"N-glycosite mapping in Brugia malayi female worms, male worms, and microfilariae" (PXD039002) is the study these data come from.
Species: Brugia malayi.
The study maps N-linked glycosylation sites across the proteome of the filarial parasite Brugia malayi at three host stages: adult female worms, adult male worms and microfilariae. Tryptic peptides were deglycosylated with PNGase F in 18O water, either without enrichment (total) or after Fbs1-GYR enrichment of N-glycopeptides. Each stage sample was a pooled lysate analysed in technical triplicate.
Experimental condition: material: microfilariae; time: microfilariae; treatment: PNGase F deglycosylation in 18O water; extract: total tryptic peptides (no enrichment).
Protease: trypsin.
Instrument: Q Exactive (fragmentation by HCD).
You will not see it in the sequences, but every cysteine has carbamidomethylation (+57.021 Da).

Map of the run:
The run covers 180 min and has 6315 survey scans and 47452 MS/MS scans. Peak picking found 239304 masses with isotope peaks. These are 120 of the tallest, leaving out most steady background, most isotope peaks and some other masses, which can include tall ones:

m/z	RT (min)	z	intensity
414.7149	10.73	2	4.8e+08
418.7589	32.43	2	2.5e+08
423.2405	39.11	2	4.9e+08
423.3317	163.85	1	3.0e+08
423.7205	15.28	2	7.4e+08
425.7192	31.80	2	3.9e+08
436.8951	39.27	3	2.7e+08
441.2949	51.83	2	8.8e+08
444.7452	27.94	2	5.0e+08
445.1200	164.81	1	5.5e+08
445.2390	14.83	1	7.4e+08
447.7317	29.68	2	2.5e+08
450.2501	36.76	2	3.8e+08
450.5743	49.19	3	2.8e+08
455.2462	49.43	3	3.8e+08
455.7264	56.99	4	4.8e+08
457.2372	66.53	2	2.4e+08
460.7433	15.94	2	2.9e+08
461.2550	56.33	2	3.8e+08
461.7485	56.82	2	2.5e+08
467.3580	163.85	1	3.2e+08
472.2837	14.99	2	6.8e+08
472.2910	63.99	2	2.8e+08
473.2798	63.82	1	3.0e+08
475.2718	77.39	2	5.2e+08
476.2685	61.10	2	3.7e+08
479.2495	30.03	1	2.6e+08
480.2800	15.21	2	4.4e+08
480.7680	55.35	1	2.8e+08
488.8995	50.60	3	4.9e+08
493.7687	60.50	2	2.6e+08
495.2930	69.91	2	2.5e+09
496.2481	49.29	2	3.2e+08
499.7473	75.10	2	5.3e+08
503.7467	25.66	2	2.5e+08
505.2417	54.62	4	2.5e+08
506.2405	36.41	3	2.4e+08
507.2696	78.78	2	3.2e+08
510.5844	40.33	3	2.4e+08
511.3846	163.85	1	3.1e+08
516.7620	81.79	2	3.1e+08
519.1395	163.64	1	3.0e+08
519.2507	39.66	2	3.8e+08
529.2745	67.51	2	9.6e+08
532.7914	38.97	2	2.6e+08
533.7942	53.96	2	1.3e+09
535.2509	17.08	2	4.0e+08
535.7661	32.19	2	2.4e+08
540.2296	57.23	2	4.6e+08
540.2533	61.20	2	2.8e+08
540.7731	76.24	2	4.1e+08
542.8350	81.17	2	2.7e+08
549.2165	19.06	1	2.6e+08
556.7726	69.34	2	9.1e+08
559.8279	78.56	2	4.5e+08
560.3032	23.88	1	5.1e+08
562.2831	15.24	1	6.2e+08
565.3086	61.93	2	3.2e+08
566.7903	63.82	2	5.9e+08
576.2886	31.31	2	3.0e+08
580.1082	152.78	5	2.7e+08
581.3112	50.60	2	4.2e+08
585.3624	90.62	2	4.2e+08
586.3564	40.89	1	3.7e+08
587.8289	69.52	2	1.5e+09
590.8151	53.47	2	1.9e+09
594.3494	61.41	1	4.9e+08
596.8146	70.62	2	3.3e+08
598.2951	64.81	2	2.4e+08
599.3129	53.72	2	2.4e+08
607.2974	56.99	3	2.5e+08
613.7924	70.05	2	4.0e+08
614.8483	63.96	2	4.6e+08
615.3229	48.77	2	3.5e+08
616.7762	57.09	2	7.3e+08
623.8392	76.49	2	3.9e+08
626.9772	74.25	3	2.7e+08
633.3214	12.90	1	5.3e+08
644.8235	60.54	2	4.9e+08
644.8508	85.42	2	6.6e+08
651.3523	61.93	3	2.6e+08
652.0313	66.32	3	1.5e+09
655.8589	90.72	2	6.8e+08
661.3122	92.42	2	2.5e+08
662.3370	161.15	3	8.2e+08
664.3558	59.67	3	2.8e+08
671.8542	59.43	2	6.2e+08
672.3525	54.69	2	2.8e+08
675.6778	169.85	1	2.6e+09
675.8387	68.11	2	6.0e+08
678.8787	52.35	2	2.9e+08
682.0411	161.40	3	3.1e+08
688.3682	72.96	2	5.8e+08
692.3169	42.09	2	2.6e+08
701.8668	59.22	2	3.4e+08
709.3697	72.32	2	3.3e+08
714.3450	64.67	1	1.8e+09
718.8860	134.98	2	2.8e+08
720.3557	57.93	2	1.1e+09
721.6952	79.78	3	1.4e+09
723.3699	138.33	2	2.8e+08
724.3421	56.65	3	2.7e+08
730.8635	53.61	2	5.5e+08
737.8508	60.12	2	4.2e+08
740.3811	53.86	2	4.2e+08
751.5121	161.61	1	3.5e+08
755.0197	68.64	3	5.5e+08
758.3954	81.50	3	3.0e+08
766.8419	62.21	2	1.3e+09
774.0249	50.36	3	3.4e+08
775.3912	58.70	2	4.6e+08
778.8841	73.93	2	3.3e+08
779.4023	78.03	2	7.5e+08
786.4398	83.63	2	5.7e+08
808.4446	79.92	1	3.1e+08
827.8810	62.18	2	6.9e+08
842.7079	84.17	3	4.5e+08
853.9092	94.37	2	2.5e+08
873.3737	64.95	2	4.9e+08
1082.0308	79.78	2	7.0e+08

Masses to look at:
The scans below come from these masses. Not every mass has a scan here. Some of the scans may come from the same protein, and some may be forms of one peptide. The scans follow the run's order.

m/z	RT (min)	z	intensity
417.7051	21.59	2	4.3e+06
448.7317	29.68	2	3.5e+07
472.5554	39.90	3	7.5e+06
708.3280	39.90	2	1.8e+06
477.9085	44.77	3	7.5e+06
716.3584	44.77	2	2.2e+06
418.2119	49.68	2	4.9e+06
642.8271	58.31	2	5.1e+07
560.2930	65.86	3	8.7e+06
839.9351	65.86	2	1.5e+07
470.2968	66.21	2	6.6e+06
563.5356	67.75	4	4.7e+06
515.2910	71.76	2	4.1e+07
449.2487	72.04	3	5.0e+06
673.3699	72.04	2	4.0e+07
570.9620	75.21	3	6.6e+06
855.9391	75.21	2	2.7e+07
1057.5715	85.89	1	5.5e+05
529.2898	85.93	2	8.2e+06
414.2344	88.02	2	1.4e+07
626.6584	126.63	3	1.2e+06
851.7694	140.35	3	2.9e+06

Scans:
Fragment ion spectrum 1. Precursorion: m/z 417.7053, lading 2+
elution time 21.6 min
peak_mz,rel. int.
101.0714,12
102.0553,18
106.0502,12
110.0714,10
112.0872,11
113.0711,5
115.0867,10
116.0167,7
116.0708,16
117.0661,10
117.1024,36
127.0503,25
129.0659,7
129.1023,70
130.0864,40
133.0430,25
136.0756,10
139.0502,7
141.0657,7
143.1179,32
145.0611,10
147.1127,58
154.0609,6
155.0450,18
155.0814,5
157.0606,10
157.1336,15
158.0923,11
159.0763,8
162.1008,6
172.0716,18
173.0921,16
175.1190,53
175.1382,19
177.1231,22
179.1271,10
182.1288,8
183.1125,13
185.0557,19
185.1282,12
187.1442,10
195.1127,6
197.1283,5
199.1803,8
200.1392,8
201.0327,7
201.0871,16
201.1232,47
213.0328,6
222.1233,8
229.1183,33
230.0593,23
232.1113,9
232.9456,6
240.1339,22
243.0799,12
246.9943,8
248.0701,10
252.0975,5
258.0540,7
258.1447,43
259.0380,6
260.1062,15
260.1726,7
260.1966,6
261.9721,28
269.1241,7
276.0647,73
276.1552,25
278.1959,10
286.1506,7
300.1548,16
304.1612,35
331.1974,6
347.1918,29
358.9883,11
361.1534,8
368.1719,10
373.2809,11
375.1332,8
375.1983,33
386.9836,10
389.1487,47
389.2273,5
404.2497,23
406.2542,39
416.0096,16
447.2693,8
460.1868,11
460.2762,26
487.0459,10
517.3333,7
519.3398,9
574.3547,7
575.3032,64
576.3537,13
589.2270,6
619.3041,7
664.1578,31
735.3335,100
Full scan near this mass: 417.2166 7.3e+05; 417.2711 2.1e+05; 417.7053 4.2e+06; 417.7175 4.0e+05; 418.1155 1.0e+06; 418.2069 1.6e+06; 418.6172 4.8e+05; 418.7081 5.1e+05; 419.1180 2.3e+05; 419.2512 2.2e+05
Ranking:
1. VCDLAEK - almost certain
Protein: BMA-CCT-6, isoform a (bma-cct-6, A0A0K0IYN9)
Identified fragments: y1+ 147.1127; y2+ 276.1552; y3+ 347.1918; y4+ 460.2762; y5+ 575.3032; y6+ 735.3335; y6++ 368.1719; b2+ 260.1062; b3+ 375.1332; y1-H2O+ 129.1023; y1-NH3+ 130.0864; y2-H2O+ 258.1447; a2+ 232.1113; int DLA 300.1548; int CDL 389.1487; int CDLA 460.1868; immonium E 102.0553; immonium C(cam) 133.0430

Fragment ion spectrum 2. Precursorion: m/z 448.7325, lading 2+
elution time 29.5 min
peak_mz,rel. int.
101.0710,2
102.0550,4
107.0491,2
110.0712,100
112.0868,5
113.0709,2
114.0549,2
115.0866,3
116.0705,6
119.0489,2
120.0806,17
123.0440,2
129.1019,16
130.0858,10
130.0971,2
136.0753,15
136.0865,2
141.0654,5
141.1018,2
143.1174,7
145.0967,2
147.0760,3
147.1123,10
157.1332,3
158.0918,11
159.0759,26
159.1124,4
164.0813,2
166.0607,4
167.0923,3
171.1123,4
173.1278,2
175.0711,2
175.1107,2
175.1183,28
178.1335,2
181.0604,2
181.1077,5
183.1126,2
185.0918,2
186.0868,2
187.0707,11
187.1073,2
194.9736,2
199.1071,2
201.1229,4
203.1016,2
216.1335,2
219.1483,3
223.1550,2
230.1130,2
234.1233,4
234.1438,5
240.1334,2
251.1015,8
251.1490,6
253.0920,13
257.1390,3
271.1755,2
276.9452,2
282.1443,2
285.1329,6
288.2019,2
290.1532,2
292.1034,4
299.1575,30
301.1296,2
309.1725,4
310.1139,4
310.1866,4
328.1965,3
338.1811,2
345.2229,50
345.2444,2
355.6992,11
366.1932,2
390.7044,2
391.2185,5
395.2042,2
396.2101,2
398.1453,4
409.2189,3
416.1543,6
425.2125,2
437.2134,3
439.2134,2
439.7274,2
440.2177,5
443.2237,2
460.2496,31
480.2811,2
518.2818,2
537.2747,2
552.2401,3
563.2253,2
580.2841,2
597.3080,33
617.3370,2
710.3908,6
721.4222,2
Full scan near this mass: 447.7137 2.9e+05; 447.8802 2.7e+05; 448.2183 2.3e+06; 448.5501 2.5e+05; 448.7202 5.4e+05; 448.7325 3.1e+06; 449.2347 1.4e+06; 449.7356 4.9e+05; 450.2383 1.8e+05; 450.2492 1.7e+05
Ranking:
1. DALHDGLR - almost certain
Protein: BMA-CCT-6, isoform a (bma-cct-6, A0A0K0IYN9)
Identified fragments: y1+ 175.1183; y2+ 288.2019; y3+ 345.2229; y4+ 460.2496; y5+ 597.3080; y5++ 299.1575; y6+ 710.3908; y6++ 355.6992; y7++ 391.2185; b2+ 187.0707; b4+ 437.2134; b5+ 552.2401; y1-NH3+ 158.0918; y2-NH3+ 271.1755; y3-NH3+ 328.1965; y4-NH3+ 443.2237; y5-NH3+ 580.2841; y5-H2O++ 290.1532; b3-H2O+ 282.1443; a2+ 159.0759; a4+ 409.2189; prec-H2O++ 439.7274; prec-NH3++ 440.2177; int GL-CO 143.1174; int GL 171.1123; int LH-CO 223.1550; int LH 251.1490; int HD 253.0920; int HDG 310.1139; immonium H 110.0712; immonium R-NH3 112.0868
Probable co-eluting peptide: DYHFVSK, 2+, precursor 448.22. Ions: y1+ 147.1123; y2+ 234.1438; b3+ 416.1543; y4+ 480.2811; b4+ 563.2253; y5+ 617.3370

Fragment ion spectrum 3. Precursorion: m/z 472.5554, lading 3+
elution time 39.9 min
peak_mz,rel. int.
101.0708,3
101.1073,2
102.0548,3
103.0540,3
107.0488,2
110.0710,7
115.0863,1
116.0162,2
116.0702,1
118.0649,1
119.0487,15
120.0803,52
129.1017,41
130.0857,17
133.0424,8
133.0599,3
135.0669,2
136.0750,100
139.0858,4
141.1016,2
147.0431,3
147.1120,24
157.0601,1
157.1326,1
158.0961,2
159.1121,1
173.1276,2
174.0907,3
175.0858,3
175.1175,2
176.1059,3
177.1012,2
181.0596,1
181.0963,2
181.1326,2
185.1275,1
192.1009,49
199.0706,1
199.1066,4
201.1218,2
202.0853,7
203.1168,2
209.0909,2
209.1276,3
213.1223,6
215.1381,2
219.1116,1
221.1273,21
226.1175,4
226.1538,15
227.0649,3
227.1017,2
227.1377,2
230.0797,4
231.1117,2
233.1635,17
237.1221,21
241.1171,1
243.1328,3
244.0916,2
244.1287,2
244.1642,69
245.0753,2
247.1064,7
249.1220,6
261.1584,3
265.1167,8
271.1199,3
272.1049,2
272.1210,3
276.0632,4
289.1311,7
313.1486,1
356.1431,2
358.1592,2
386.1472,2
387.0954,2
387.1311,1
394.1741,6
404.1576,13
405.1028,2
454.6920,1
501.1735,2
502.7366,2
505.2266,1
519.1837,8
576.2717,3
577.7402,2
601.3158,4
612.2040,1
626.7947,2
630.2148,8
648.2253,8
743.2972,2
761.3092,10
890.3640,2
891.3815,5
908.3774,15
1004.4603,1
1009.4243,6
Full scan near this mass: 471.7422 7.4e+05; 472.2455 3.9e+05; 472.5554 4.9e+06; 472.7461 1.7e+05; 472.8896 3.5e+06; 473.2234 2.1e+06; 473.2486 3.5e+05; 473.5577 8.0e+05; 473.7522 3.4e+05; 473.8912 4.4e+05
Ranking:
1. YTFIEDCKDPK - almost certain
Protein: BMA-CCT-6, isoform a (bma-cct-6, A0A0K0IYN9)
Identified fragments: y1+ 147.1120; y2+ 244.1642; y7+ 891.3815; y8+ 1004.4603; y8++ 502.7366; y9++ 576.2717; y10++ 626.7947; b2+ 265.1167; y1-H2O+ 129.1017; y1-NH3+ 130.0857; y2-H2O+ 226.1538; y2-NH3+ 227.1377; b2-H2O+ 247.1064; b3-H2O+ 394.1741; b9-H2O++ 577.7402; a2+ 237.1221; int IE-CO 215.1381; int TF-CO 221.1273; int ED-H2O 227.0649; int TF-H2O 231.1117; int FI-CO 233.1635; int IE 243.1328; int KD 244.1287; int ED 245.0753; int TF 249.1220; int FI 261.1584; int DC 276.0632; int CK 289.1311; int IED 358.1592; int EDC-H2O 387.0954; int DCK 404.1576; int EDC 405.1028; int FIED 505.2266; int DCKD 519.1837; immonium K 101.1073; immonium E 102.0548; immonium F 120.0803; immonium C(cam) 133.0424; immonium Y 136.0750

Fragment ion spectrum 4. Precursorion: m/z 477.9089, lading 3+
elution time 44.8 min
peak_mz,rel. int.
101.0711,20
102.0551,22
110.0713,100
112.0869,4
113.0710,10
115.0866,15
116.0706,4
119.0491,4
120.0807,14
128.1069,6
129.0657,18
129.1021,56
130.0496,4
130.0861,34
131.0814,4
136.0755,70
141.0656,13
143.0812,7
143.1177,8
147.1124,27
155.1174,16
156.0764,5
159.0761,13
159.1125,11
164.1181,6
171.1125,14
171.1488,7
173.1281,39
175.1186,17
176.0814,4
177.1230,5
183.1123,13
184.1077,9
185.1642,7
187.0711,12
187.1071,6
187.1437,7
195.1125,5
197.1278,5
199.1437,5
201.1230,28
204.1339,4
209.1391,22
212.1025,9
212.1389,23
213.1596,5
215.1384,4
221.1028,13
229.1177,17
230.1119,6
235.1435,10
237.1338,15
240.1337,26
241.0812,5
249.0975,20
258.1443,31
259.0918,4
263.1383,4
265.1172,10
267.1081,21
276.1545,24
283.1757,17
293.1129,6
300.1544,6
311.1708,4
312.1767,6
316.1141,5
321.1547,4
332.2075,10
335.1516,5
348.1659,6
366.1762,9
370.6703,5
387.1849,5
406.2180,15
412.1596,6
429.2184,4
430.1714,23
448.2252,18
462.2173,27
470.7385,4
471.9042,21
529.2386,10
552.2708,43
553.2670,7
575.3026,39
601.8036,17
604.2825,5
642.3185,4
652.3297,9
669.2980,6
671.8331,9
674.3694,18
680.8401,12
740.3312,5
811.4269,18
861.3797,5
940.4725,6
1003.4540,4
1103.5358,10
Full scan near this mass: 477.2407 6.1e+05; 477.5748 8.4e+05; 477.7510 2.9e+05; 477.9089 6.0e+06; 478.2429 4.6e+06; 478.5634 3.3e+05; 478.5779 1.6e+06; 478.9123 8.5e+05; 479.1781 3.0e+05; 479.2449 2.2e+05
Ranking:
1. AGTVYEHVLGEEK - almost certain
Protein: BMA-CCT-6, isoform a (bma-cct-6, A0A0K0IYN9)
Identified fragments: y1+ 147.1124; y2+ 276.1545; y4+ 462.2173; y5+ 575.3026; y6+ 674.3694; y7+ 811.4269; y7++ 406.2180; y8+ 940.4725; y8++ 470.7385; y9+ 1103.5358; y9++ 552.2708; y10++ 601.8036; y11++ 652.3297; y12++ 680.8401; b2+ 129.0657; b3+ 230.1119; y1-H2O+ 129.1021; y1-NH3+ 130.0861; y2-H2O+ 258.1443; y3-H2O+ 387.1849; y12-H2O++ 671.8331; b3-H2O+ 212.1025; b4-H2O+ 311.1708; b7-H2O+ 740.3312; b7-H2O++ 370.6703; a2+ 101.0711; prec-H2O+++ 471.9042; int GT-CO 131.0814; int GT-H2O 141.0656; int LG-CO 143.1177; int GT 159.0761; int LG 171.1125; int TV-CO 173.1281; int TV-H2O 183.1123; int VL-CO 185.1642; int GE 187.0711; int TV 201.1230; int HV-CO 209.1391; int VL 213.1596; int VY-CO 235.1435; int HV 237.1338; int EE-H2O 241.0812; int EH-H2O 249.0975; int EE 259.0918; int VY 263.1383; int YE-CO 265.1172; int EH 267.1081; int YE 293.1129; int LGE 300.1544; int GEE 316.1141; int EHV-H2O 348.1659; int EHV 366.1762; int YEH-H2O 412.1596; int YEH 430.1714; int VYEH 529.2386; immonium E 102.0551; immonium H 110.0713; immonium Y 136.0755

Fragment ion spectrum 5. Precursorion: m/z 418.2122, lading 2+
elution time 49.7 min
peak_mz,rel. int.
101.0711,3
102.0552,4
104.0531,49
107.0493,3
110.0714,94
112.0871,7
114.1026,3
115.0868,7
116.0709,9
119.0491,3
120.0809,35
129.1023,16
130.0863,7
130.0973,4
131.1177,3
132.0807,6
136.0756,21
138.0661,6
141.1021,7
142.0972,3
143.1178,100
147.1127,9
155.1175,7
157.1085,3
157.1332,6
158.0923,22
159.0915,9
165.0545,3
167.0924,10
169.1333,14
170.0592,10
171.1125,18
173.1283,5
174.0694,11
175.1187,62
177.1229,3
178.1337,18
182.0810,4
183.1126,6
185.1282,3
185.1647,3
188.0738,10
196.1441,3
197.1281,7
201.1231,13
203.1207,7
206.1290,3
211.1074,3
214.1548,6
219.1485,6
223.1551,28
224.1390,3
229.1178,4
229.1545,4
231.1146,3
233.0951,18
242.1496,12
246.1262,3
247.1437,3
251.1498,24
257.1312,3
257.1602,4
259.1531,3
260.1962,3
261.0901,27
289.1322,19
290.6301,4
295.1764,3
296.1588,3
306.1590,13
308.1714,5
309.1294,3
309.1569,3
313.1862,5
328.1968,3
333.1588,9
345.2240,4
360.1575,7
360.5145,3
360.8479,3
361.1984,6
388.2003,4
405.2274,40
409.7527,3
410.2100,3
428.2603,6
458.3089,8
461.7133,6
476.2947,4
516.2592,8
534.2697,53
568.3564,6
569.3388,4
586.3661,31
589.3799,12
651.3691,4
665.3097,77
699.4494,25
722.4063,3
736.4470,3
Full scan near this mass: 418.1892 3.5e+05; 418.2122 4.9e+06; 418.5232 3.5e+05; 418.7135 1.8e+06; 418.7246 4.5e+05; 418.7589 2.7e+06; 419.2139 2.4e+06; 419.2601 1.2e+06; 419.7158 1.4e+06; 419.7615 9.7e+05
Ranking:
1. GLMEVMR - highly likely
Protein: BMA-CCT-6, isoform a (bma-cct-6, A0A0K0IYN9)
Identified fragments: y1+ 175.1187; y2+ 306.1590; y3+ 405.2274; y4+ 534.2697; y5+ 665.3097; y5++ 333.1588; b2+ 171.1125; y1-H2O+ 157.1085; y1-NH3+ 158.0923; y2-NH3+ 289.1322; y3-NH3+ 388.2003; y4-H2O+ 516.2592; a2+ 143.1178; int MEV 360.1575; immonium E 102.0552; immonium M 104.0531; immonium R-NH3 112.0871

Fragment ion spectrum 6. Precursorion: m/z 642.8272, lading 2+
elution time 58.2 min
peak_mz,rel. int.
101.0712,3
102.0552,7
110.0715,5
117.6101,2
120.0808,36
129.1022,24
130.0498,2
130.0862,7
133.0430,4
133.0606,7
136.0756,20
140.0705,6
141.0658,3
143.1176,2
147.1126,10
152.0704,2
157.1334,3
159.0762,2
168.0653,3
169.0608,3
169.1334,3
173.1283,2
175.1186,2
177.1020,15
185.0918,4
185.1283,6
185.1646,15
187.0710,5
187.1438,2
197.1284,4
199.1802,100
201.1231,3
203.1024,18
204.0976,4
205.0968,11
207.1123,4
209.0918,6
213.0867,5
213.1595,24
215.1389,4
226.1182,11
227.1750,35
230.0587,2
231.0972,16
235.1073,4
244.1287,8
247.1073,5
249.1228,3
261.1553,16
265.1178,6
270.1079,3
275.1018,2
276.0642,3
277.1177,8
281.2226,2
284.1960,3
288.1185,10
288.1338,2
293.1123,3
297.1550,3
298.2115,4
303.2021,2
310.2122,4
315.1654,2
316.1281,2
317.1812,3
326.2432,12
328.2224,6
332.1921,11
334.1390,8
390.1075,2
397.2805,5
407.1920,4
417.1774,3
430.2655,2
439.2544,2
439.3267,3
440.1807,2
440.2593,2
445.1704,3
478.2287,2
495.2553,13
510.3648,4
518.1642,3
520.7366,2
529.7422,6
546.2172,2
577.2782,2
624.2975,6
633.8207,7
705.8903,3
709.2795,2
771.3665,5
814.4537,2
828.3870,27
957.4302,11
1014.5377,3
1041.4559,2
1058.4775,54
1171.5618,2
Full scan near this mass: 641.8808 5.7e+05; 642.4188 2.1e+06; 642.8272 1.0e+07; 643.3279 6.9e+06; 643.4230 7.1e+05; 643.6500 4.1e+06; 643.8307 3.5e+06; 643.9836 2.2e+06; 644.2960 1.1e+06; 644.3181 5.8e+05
Ranking:
1. LITEGFEYANK - almost certain
Protein: BMA-CCT-6, isoform a (bma-cct-6, A0A0K0IYN9)
Identified fragments: y1+ 147.1126; y2+ 261.1553; y3+ 332.1921; y4+ 495.2553; y5+ 624.2975; y6+ 771.3665; y7+ 828.3870; y8+ 957.4302; y9+ 1058.4775; y9++ 529.7422; y10+ 1171.5618; b2+ 227.1750; b3+ 328.2224; y1-H2O+ 129.1022; y1-NH3+ 130.0862; y2-NH3+ 244.1287; y3-NH3+ 315.1654; y4-NH3+ 478.2287; y9-NH3+ 1041.4559; y9-H2O++ 520.7366; y10-H2O++ 577.2782; b3-H2O+ 310.2122; b4-H2O+ 439.2544; a2+ 199.1802; prec-H2O++ 633.8207; int EG-CO 159.0762; int EG-H2O 169.0608; int GF-CO 177.1020; int EG 187.0710; int IT-CO 187.1438; int IT-H2O 197.1284; int TE-CO 203.1024; int GF 205.0968; int YA-CO 207.1123; int TE-H2O 213.0867; int IT 215.1389; int TE 231.0972; int YA 235.1073; int FE-CO 249.1228; int EY-CO 265.1178; int TEG-H2O 270.1079; int EY-H2O 275.1018; int FE 277.1177; int TEG 288.1185; int EY 293.1123; int EGF-H2O 316.1281; int EGF 334.1390; int FEY 440.1807; immonium E 102.0552; immonium F 120.0808; immonium Y 136.0756

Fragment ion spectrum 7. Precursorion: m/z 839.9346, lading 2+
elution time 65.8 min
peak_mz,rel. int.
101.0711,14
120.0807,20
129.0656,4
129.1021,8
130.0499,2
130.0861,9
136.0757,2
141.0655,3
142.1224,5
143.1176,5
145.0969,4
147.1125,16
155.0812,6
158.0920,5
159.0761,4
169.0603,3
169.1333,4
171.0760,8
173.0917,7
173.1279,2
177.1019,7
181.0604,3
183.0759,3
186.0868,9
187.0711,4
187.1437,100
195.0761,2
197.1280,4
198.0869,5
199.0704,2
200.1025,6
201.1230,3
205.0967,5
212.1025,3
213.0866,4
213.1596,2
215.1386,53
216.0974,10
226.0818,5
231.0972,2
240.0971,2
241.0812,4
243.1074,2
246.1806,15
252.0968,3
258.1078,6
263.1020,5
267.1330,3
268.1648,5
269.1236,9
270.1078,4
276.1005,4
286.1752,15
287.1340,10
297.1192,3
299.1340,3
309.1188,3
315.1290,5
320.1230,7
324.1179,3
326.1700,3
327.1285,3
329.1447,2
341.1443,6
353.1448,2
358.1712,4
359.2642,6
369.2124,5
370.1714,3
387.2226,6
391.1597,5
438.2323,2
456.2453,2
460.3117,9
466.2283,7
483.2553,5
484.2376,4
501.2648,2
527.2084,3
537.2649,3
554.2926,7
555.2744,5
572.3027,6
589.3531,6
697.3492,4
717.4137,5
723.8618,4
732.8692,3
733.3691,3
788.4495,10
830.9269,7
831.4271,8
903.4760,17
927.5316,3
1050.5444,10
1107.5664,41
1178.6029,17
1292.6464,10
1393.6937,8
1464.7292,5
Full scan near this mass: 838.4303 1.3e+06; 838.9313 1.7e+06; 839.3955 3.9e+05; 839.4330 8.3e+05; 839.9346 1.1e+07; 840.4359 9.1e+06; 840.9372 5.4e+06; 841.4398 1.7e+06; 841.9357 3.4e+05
Ranking:
1. TLATNAGFDAQETIVK - almost certain
Protein: BMA-CCT-6, isoform a (bma-cct-6, A0A0K0IYN9)
Identified fragments: y1+ 147.1125; y2+ 246.1806; y3+ 359.2642; y4+ 460.3117; y5+ 589.3531; y6+ 717.4137; y7+ 788.4495; y8+ 903.4760; y9+ 1050.5444; y10+ 1107.5664; y11+ 1178.6029; y12+ 1292.6464; y13+ 1393.6937; y13++ 697.3492; y14+ 1464.7292; y14++ 732.8692; b2+ 215.1386; b3+ 286.1752; b4+ 387.2226; b5+ 501.2648; b6+ 572.3027; y1-H2O+ 129.1021; y1-NH3+ 130.0861; y14-H2O++ 723.8618; b2-H2O+ 197.1280; b3-H2O+ 268.1648; b4-H2O+ 369.2124; b5-H2O+ 483.2553; b5-NH3+ 484.2376; b6-NH3+ 555.2744; a2+ 187.1437; prec-H2O++ 830.9269; prec-NH3++ 831.4271; int AG 129.0656; int AT-CO 145.0969; int AT-H2O 155.0812; int NA-CO 158.0920; int DA-CO 159.0761; int AT 173.0917; int GF-CO 177.1019; int NA 186.0868; int DA 187.0711; int TN-H2O 198.0869; int AQ 200.1025; int GF 205.0967; int ET-H2O 213.0866; int IV 213.1596; int TN 216.0974; int ET 231.0972; int QE-H2O 240.0971; int NAG 243.1074; int QE 258.1078; int FD 263.1020; int ATN-H2O 269.1236; int ATN 287.1340; int DAQ 315.1290; int GFD 320.1230; int AQE 329.1447; int ATNA 358.1712; int AGFD 391.1597; immonium Q 101.0711; immonium F 120.0807; y14++ 13C 733.3691

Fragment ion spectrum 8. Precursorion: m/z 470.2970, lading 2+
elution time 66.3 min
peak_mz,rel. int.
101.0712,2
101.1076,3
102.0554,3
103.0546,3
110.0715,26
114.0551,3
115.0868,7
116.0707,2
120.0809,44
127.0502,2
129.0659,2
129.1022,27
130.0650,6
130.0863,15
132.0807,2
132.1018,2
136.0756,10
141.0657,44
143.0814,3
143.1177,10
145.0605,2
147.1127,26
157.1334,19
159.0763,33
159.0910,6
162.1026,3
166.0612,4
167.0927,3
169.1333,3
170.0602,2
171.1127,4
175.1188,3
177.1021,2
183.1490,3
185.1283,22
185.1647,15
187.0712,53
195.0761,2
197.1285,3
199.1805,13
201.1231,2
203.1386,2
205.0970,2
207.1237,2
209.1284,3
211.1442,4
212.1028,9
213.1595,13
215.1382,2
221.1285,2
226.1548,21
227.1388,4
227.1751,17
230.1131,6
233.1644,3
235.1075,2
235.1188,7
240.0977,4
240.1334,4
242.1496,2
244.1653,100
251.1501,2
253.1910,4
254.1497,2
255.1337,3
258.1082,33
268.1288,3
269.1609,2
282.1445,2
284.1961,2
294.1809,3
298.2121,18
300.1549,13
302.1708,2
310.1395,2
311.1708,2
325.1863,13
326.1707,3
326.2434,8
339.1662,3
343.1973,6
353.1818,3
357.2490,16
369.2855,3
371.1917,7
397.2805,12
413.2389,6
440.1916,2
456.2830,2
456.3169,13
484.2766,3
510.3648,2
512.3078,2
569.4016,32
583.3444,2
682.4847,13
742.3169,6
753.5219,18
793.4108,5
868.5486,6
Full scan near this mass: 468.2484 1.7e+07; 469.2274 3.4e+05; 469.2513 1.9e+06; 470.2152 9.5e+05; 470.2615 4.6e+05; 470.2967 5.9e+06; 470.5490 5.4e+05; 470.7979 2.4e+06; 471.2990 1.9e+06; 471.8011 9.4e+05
Ranking:
1. ADALLVIPK - almost certain
Protein: BMA-CCT-6, isoform a (bma-cct-6, A0A0K0IYN9)
Identified fragments: y1+ 147.1127; y2+ 244.1653; y3+ 357.2490; y4+ 456.3169; y5+ 569.4016; y6+ 682.4847; y7+ 753.5219; y8+ 868.5486; b2+ 187.0712; b3+ 258.1082; b4+ 371.1917; b5+ 484.2766; b6+ 583.3444; y1-H2O+ 129.1022; y1-NH3+ 130.0863; y2-H2O+ 226.1548; y2-NH3+ 227.1388; b3-H2O+ 240.0977; b4-H2O+ 353.1818; a2+ 159.0763; a3+ 230.1131; a4+ 343.1973; a5+ 456.2830; int AL-CO 157.1334; int IP-CO 183.1490; int AL 185.1283; int LV-CO 185.1647; int LL-CO 199.1805; int IP 211.1442; int LV 213.1595; int LL 227.1751; int ALL 298.2121; int DAL 300.1549; int LLV 326.2434; int ALLV 397.2805; int DALL 413.2389; immonium K 101.1076

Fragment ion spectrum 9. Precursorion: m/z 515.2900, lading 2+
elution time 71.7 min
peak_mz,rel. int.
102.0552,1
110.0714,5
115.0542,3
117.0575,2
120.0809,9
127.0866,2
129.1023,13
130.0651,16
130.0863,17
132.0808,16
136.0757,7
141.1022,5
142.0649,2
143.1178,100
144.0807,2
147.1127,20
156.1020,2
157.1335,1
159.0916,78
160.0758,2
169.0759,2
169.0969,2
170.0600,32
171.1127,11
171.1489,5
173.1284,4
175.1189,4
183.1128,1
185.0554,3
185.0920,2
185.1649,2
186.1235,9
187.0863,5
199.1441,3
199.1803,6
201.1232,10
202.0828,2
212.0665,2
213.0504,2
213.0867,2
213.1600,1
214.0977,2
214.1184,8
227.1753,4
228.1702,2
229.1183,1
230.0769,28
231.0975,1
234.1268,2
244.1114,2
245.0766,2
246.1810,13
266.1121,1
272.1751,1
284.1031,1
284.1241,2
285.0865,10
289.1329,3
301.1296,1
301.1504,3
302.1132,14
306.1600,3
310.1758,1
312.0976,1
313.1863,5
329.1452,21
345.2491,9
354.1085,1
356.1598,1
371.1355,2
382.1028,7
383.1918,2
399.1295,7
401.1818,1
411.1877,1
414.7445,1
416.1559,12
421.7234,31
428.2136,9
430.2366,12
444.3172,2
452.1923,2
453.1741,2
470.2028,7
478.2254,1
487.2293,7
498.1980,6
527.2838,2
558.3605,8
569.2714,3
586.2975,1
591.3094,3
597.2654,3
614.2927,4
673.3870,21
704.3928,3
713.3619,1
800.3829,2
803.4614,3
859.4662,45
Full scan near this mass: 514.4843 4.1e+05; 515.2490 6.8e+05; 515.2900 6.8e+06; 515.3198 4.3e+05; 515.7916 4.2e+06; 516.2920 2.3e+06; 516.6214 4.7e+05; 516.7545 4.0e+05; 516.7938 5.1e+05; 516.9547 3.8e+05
Ranking:
1. GIWDNVVVK - almost certain
Protein: BMA-CCT-6, isoform a (bma-cct-6, A0A0K0IYN9)
Identified fragments: y1+ 147.1127; y2+ 246.1810; y3+ 345.2491; y4+ 444.3172; y5+ 558.3605; y6+ 673.3870; y7+ 859.4662; y7++ 430.2366; b2+ 171.1127; y1-H2O+ 129.1023; y1-NH3+ 130.0863; y2-H2O+ 228.1702; y7-NH3++ 421.7234; a2+ 143.1178; int VV-CO 171.1489; int NV-CO 186.1235; int VV 199.1441; int DN-CO 202.0828; int NV 214.1184; int DN 230.0769; int WD 302.1132; int NVV 313.1863; int DNV 329.1452; int WDN 416.1559; int DNVV 428.2136; immonium W 159.0916

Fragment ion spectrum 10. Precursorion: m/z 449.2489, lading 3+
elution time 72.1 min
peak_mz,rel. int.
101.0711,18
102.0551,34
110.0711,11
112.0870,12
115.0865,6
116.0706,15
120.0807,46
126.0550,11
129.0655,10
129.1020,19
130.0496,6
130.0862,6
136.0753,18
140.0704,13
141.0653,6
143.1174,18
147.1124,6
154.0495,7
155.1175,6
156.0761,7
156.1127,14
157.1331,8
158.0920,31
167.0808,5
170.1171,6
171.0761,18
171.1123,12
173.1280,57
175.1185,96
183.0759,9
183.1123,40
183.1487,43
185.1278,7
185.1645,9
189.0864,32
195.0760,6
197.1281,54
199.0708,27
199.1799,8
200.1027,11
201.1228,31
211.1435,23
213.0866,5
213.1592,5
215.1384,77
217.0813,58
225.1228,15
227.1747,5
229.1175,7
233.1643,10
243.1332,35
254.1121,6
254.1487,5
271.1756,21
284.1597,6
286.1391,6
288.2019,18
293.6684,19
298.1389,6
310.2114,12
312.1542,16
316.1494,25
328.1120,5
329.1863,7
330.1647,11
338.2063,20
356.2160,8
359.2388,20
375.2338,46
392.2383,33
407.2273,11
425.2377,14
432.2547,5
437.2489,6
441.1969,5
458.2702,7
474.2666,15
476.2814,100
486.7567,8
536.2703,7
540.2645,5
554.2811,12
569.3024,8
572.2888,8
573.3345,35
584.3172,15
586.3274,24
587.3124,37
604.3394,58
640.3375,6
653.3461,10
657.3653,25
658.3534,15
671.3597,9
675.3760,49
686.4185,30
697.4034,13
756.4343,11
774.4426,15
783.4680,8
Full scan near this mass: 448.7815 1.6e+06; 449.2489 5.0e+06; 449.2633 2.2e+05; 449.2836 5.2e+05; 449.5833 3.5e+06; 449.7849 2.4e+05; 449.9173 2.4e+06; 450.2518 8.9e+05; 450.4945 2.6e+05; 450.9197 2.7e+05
Ranking:
1. ELLSEVAQTSLR - almost certain
Protein: BMA-CCT-6, isoform a (bma-cct-6, A0A0K0IYN9)
Identified fragments: y1+ 175.1185; y2+ 288.2019; y3+ 375.2338; y4+ 476.2814; y5+ 604.3394; y6+ 675.3760; y7+ 774.4426; b2+ 243.1332; b3+ 356.2160; b5+ 572.2888; b6+ 671.3597; y1-NH3+ 158.0920; y2-NH3+ 271.1756; y4-H2O+ 458.2702; y5-H2O+ 586.3274; y5-NH3+ 587.3124; y5-H2O++ 293.6684; y6-H2O+ 657.3653; y6-NH3+ 658.3534; y6-H2O++ 329.1863; y7-H2O+ 756.4343; y9-H2O++ 486.7567; b2-H2O+ 225.1228; b3-H2O+ 338.2063; b4-H2O+ 425.2377; b5-H2O+ 554.2811; b6-H2O+ 653.3461; a1+ 102.0551; a2+ 215.1384; int VA-CO 143.1174; int TS-H2O 171.0761; int VA 171.1123; int LS-CO 173.1280; int LS-H2O 183.1123; int TS 189.0864; int SE-H2O 199.0708; int LL-CO 199.1799; int AQ 200.1027; int LS 201.1228; int SE 217.0813; int LL 227.1747; int EV 229.1175; int SEV-H2O 298.1389; int LSE-H2O 312.1542; int SEV 316.1494; int LSE 330.1647; immonium Q 101.0711; immonium R-NH3 112.0870

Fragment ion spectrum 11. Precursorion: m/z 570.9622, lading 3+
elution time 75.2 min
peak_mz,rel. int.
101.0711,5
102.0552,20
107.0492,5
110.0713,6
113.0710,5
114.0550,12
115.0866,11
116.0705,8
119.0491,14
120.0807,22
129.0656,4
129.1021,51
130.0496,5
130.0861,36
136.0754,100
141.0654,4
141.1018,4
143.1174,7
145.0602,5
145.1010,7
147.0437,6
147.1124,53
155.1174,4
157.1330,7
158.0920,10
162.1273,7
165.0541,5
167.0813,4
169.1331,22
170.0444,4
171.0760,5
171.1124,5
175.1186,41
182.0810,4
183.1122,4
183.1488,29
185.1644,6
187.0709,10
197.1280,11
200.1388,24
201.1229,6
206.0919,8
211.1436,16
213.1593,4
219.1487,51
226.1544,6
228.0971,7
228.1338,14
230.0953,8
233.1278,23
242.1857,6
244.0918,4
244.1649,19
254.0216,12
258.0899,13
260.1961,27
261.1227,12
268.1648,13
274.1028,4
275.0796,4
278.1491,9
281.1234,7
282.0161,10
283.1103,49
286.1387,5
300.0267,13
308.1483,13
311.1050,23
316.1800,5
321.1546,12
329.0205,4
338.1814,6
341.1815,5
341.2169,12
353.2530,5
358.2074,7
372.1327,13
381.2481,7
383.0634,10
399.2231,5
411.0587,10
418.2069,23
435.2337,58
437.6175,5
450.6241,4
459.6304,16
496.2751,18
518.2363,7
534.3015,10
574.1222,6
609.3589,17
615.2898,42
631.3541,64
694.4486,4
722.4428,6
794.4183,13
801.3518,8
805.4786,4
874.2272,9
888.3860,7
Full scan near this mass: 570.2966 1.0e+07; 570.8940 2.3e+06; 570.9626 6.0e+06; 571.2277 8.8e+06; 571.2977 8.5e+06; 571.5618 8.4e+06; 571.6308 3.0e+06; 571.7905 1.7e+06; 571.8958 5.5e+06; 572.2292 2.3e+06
Ranking:
1. IPIGLDITSGEPCNPK - almost certain
Protein: BMA-CCT-6, isoform a (bma-cct-6, A0A0K0IYN9)
Identified fragments: y1+ 147.1124; y2+ 244.1649; y3+ 358.2074; y4+ 518.2363; y5+ 615.2898; y5++ 308.1483; y7+ 801.3518; y8+ 888.3860; b2+ 211.1436; b4+ 381.2481; b6+ 609.3589; b7+ 722.4428; y1-H2O+ 129.1021; y1-NH3+ 130.0861; y2-H2O+ 226.1544; y3-NH3+ 341.1815; b8-H2O+ 805.4786; a2+ 183.1488; a4+ 353.2530; a7+ 694.4486; immonium E 102.0552

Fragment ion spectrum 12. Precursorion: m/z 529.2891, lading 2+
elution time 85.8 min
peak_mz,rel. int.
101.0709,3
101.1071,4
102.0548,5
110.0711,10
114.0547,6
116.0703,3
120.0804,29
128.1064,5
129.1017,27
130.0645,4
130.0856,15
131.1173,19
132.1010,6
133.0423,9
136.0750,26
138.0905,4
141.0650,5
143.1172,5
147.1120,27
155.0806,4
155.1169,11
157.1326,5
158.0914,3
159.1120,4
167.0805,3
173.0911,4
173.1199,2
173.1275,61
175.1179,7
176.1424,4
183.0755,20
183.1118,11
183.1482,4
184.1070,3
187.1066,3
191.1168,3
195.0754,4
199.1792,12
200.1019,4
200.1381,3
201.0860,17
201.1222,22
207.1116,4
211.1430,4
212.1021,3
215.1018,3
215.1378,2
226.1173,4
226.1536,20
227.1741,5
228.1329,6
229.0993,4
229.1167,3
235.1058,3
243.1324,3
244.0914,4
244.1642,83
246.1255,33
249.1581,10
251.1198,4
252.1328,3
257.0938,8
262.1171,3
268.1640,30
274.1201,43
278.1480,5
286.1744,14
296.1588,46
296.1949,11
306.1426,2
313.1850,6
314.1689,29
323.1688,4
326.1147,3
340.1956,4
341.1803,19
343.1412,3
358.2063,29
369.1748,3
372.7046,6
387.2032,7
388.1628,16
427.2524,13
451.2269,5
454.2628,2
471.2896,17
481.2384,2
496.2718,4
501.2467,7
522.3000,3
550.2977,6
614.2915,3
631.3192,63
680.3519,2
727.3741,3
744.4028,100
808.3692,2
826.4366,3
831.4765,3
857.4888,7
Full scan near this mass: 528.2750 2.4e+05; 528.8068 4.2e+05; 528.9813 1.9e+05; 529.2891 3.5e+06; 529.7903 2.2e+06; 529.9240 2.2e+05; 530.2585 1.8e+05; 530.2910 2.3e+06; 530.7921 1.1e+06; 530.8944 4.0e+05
Ranking:
1. [+42.0106]-ASILCLNPK - almost certain
Protein: BMA-CCT-6, isoform a (bma-cct-6, A0A0K0IYN9)
Identified fragments: y1+ 147.1120; y2+ 244.1642; y3+ 358.2063; y4+ 471.2896; y5+ 631.3192; y6+ 744.4028; y6++ 372.7046; y7+ 857.4888; b1+ 114.0547; b2+ 201.0860; b3+ 314.1689; b4+ 427.2524; y1-H2O+ 129.1017; y1-NH3+ 130.0856; y2-H2O+ 226.1536; y3-H2O+ 340.1956; y3-NH3+ 341.1803; y4-NH3+ 454.2628; y5-NH3+ 614.2915; y6-NH3+ 727.3741; b2-H2O+ 183.0755; b3-H2O+ 296.1588; a2+ 173.0911; a3+ 286.1744; int SI-CO 173.1275; int SI-H2O 183.1118; int NP-CO 184.1070; int IL-CO 199.1792; int LN-CO 200.1381; int SI 201.1222; int NP 212.1021; int IL 227.1741; int LN 228.1329; int LC-CO 246.1255; int LC 274.1201; int ILC 387.2032; int CLN 388.1628; int LCLN 501.2467; immonium K 101.1071; immonium C(cam) 133.0423

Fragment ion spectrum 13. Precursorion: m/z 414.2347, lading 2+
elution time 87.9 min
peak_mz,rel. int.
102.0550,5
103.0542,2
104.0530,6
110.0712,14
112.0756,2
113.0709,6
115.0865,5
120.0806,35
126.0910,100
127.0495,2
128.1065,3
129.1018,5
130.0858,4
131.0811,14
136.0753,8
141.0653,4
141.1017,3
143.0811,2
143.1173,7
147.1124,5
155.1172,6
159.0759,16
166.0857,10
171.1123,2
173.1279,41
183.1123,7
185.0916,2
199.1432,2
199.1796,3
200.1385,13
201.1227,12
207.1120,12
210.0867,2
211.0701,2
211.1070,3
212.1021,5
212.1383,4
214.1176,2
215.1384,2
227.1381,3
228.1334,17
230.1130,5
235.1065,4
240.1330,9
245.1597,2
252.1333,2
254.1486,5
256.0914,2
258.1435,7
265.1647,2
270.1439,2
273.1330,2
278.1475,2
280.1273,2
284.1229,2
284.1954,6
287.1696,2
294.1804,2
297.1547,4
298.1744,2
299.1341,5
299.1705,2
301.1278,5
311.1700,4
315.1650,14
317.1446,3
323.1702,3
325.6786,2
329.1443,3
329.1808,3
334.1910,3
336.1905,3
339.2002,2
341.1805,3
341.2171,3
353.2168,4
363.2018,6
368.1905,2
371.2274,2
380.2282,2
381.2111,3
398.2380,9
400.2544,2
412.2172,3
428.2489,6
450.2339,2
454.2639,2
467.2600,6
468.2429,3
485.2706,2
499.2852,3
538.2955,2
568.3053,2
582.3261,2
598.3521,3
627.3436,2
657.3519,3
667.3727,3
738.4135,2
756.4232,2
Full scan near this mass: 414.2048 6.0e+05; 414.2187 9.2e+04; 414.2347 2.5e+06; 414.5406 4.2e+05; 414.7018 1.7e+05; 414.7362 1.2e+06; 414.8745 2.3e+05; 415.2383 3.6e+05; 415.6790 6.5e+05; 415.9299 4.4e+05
Ranking:
1. TGVLYFK - more likely than not
Protein: ARD (Bm17477, A0A4E9FAK9), if the peptide is right
Identified fragments: y1+ 147.1124; y2+ 294.1804; b2+ 159.0759; b3+ 258.1435; b4+ 371.2274; y1-H2O+ 129.1018; y1-NH3+ 130.0858; b2-H2O+ 141.0653; b3-H2O+ 240.1330; b4-H2O+ 353.2168; a2+ 131.0811; immonium F 120.0806; immonium Y 136.0753

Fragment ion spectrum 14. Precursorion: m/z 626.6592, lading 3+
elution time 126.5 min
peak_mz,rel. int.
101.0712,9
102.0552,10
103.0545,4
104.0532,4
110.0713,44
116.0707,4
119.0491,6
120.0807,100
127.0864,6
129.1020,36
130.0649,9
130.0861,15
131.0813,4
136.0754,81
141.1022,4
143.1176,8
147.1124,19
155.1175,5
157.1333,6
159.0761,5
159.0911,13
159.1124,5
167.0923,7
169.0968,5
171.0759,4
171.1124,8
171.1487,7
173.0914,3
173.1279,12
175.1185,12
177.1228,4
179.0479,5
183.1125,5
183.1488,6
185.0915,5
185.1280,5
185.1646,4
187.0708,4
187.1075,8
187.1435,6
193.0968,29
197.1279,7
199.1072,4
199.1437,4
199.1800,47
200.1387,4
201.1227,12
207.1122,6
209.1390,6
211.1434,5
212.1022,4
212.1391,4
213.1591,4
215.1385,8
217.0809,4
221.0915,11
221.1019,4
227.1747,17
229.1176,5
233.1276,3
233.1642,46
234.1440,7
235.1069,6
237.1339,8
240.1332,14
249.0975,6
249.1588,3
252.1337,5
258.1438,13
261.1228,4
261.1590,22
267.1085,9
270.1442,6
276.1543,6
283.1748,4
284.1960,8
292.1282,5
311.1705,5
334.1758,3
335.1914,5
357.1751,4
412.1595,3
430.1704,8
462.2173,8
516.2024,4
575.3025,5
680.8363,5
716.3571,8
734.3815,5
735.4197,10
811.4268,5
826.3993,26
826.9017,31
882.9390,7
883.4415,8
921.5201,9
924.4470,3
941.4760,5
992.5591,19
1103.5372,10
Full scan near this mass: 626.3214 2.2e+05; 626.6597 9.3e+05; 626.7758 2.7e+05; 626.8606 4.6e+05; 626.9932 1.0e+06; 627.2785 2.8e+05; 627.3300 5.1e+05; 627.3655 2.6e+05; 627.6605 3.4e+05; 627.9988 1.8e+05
Relative to scan 4, the neutral mass is about 446.25 Da heavier. The peaks in common include scan 4's y1+, y2+, y4+, y5+, y7+, y9+ and y12++.
Ranking:
1. ILGYAGTVYEHVLGEEK - almost certain
Protein: BMA-CCT-6, isoform a (bma-cct-6, A0A0K0IYN9)
Identified fragments: y1+ 147.1124; y2+ 276.1543; y4+ 462.2173; y5+ 575.3025; y7+ 811.4268; y9+ 1103.5372; y12++ 680.8363; y13++ 716.3571; y15++ 826.3993; y16++ 882.9390; b2+ 227.1747; b3+ 284.1960; y1-H2O+ 129.1020; y1-NH3+ 130.0861; y2-H2O+ 258.1438; a2+ 199.1800; int GYA 292.1282; int LGY 334.1758; int YEH-H2O 412.1595; int YEH 430.1704; immonium E 102.0552; immonium H 110.0713; immonium Y 136.0754; y15++ 13C 826.9017; y16++ 13C 883.4415

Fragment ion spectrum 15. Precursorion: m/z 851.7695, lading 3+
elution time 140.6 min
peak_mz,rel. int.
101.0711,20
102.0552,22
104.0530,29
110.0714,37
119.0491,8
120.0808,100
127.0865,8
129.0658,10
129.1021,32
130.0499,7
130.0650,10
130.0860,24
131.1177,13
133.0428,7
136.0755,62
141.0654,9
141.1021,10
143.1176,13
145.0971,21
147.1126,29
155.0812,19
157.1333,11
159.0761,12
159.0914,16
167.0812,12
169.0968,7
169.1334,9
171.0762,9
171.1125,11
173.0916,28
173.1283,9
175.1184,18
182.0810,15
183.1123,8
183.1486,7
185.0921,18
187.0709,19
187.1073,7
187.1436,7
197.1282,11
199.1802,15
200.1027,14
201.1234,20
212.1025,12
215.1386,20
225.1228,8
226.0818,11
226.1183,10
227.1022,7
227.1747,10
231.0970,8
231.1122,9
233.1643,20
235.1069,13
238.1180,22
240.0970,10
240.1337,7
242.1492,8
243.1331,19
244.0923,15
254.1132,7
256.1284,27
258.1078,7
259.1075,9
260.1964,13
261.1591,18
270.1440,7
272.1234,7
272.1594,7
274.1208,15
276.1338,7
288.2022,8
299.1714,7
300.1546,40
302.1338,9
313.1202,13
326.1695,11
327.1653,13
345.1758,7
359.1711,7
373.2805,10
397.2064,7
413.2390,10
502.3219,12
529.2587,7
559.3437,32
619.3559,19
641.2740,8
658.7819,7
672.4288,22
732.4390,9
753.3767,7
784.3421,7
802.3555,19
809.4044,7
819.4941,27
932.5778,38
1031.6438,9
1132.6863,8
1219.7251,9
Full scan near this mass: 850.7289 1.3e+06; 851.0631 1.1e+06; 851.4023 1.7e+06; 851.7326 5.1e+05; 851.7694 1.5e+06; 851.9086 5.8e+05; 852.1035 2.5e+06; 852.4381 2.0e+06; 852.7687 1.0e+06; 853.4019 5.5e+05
Ranking:
1. ATTAQDDVTGDGTTSTVLFIGELLK - almost certain
Protein: BMA-CCT-6, isoform a (bma-cct-6, A0A0K0IYN9)
Identified fragments: y1+ 147.1126; y2+ 260.1964; y3+ 373.2805; y3++ 187.1436; y4+ 502.3219; y5+ 559.3437; y6+ 672.4288; y7+ 819.4941; y8+ 932.5778; y9+ 1031.6438; y10+ 1132.6863; y11+ 1219.7251; b2+ 173.0916; b4+ 345.1758; b8+ 802.3555; y1-H2O+ 129.1021; y1-NH3+ 130.0860; b2-H2O+ 155.0812; b3-H2O+ 256.1284; b4-H2O+ 327.1653; b8-H2O+ 784.3421; a2+ 145.0971; int IGE 300.1546; int IGEL 413.2390; immonium Q 101.0711; immonium E 102.0552; immonium F 120.0808

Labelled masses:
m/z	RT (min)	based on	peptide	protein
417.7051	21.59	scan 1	VCDLAEK	bma-cct-6
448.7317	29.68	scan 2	DALHDGLR	bma-cct-6
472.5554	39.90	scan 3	YTFIEDCKDPK	bma-cct-6
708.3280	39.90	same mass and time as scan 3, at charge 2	YTFIEDCKDPK	bma-cct-6
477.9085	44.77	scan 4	AGTVYEHVLGEEK	bma-cct-6
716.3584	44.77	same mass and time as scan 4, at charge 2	AGTVYEHVLGEEK	bma-cct-6
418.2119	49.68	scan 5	GLMEVMR	bma-cct-6
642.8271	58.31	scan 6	LITEGFEYANK	bma-cct-6
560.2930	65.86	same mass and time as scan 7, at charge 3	TLATNAGFDAQETIVK	bma-cct-6
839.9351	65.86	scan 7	TLATNAGFDAQETIVK	bma-cct-6
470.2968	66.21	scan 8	ADALLVIPK	bma-cct-6
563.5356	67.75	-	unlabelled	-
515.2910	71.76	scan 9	GIWDNVVVK	bma-cct-6
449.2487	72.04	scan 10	ELLSEVAQTSLR	bma-cct-6
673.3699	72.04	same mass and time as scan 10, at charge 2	ELLSEVAQTSLR	bma-cct-6
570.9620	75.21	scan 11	IPIGLDITSGEPCNPK	bma-cct-6
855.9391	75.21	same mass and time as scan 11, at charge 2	IPIGLDITSGEPCNPK	bma-cct-6
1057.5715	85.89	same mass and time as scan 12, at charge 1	[+42.0106]-ASILCLNPK	bma-cct-6
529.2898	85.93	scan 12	[+42.0106]-ASILCLNPK	bma-cct-6
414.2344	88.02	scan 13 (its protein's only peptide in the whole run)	TGVLYFK (uncertain)	ARD (A0A4E9FAK9), if the peptide is right (rests on one peptide)
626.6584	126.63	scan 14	ILGYAGTVYEHVLGEEK	bma-cct-6
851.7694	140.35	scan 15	ATTAQDDVTGDGTTSTVLFIGELLK	bma-cct-6

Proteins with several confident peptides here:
- Scans 1, 2, 3, 4, 5, 6, 7, 8, 9, 10, 11, 12, 14 and 15: 14 peptides of BMA-CCT-6, isoform a (bma-cct-6, A0A0K0IYN9). These scans cover residues 2-10, 29-35, 80-104, 118-128, 146-157, 282-288, 350-377, 396-403, 448-472 and 484-508 of its 540 residues.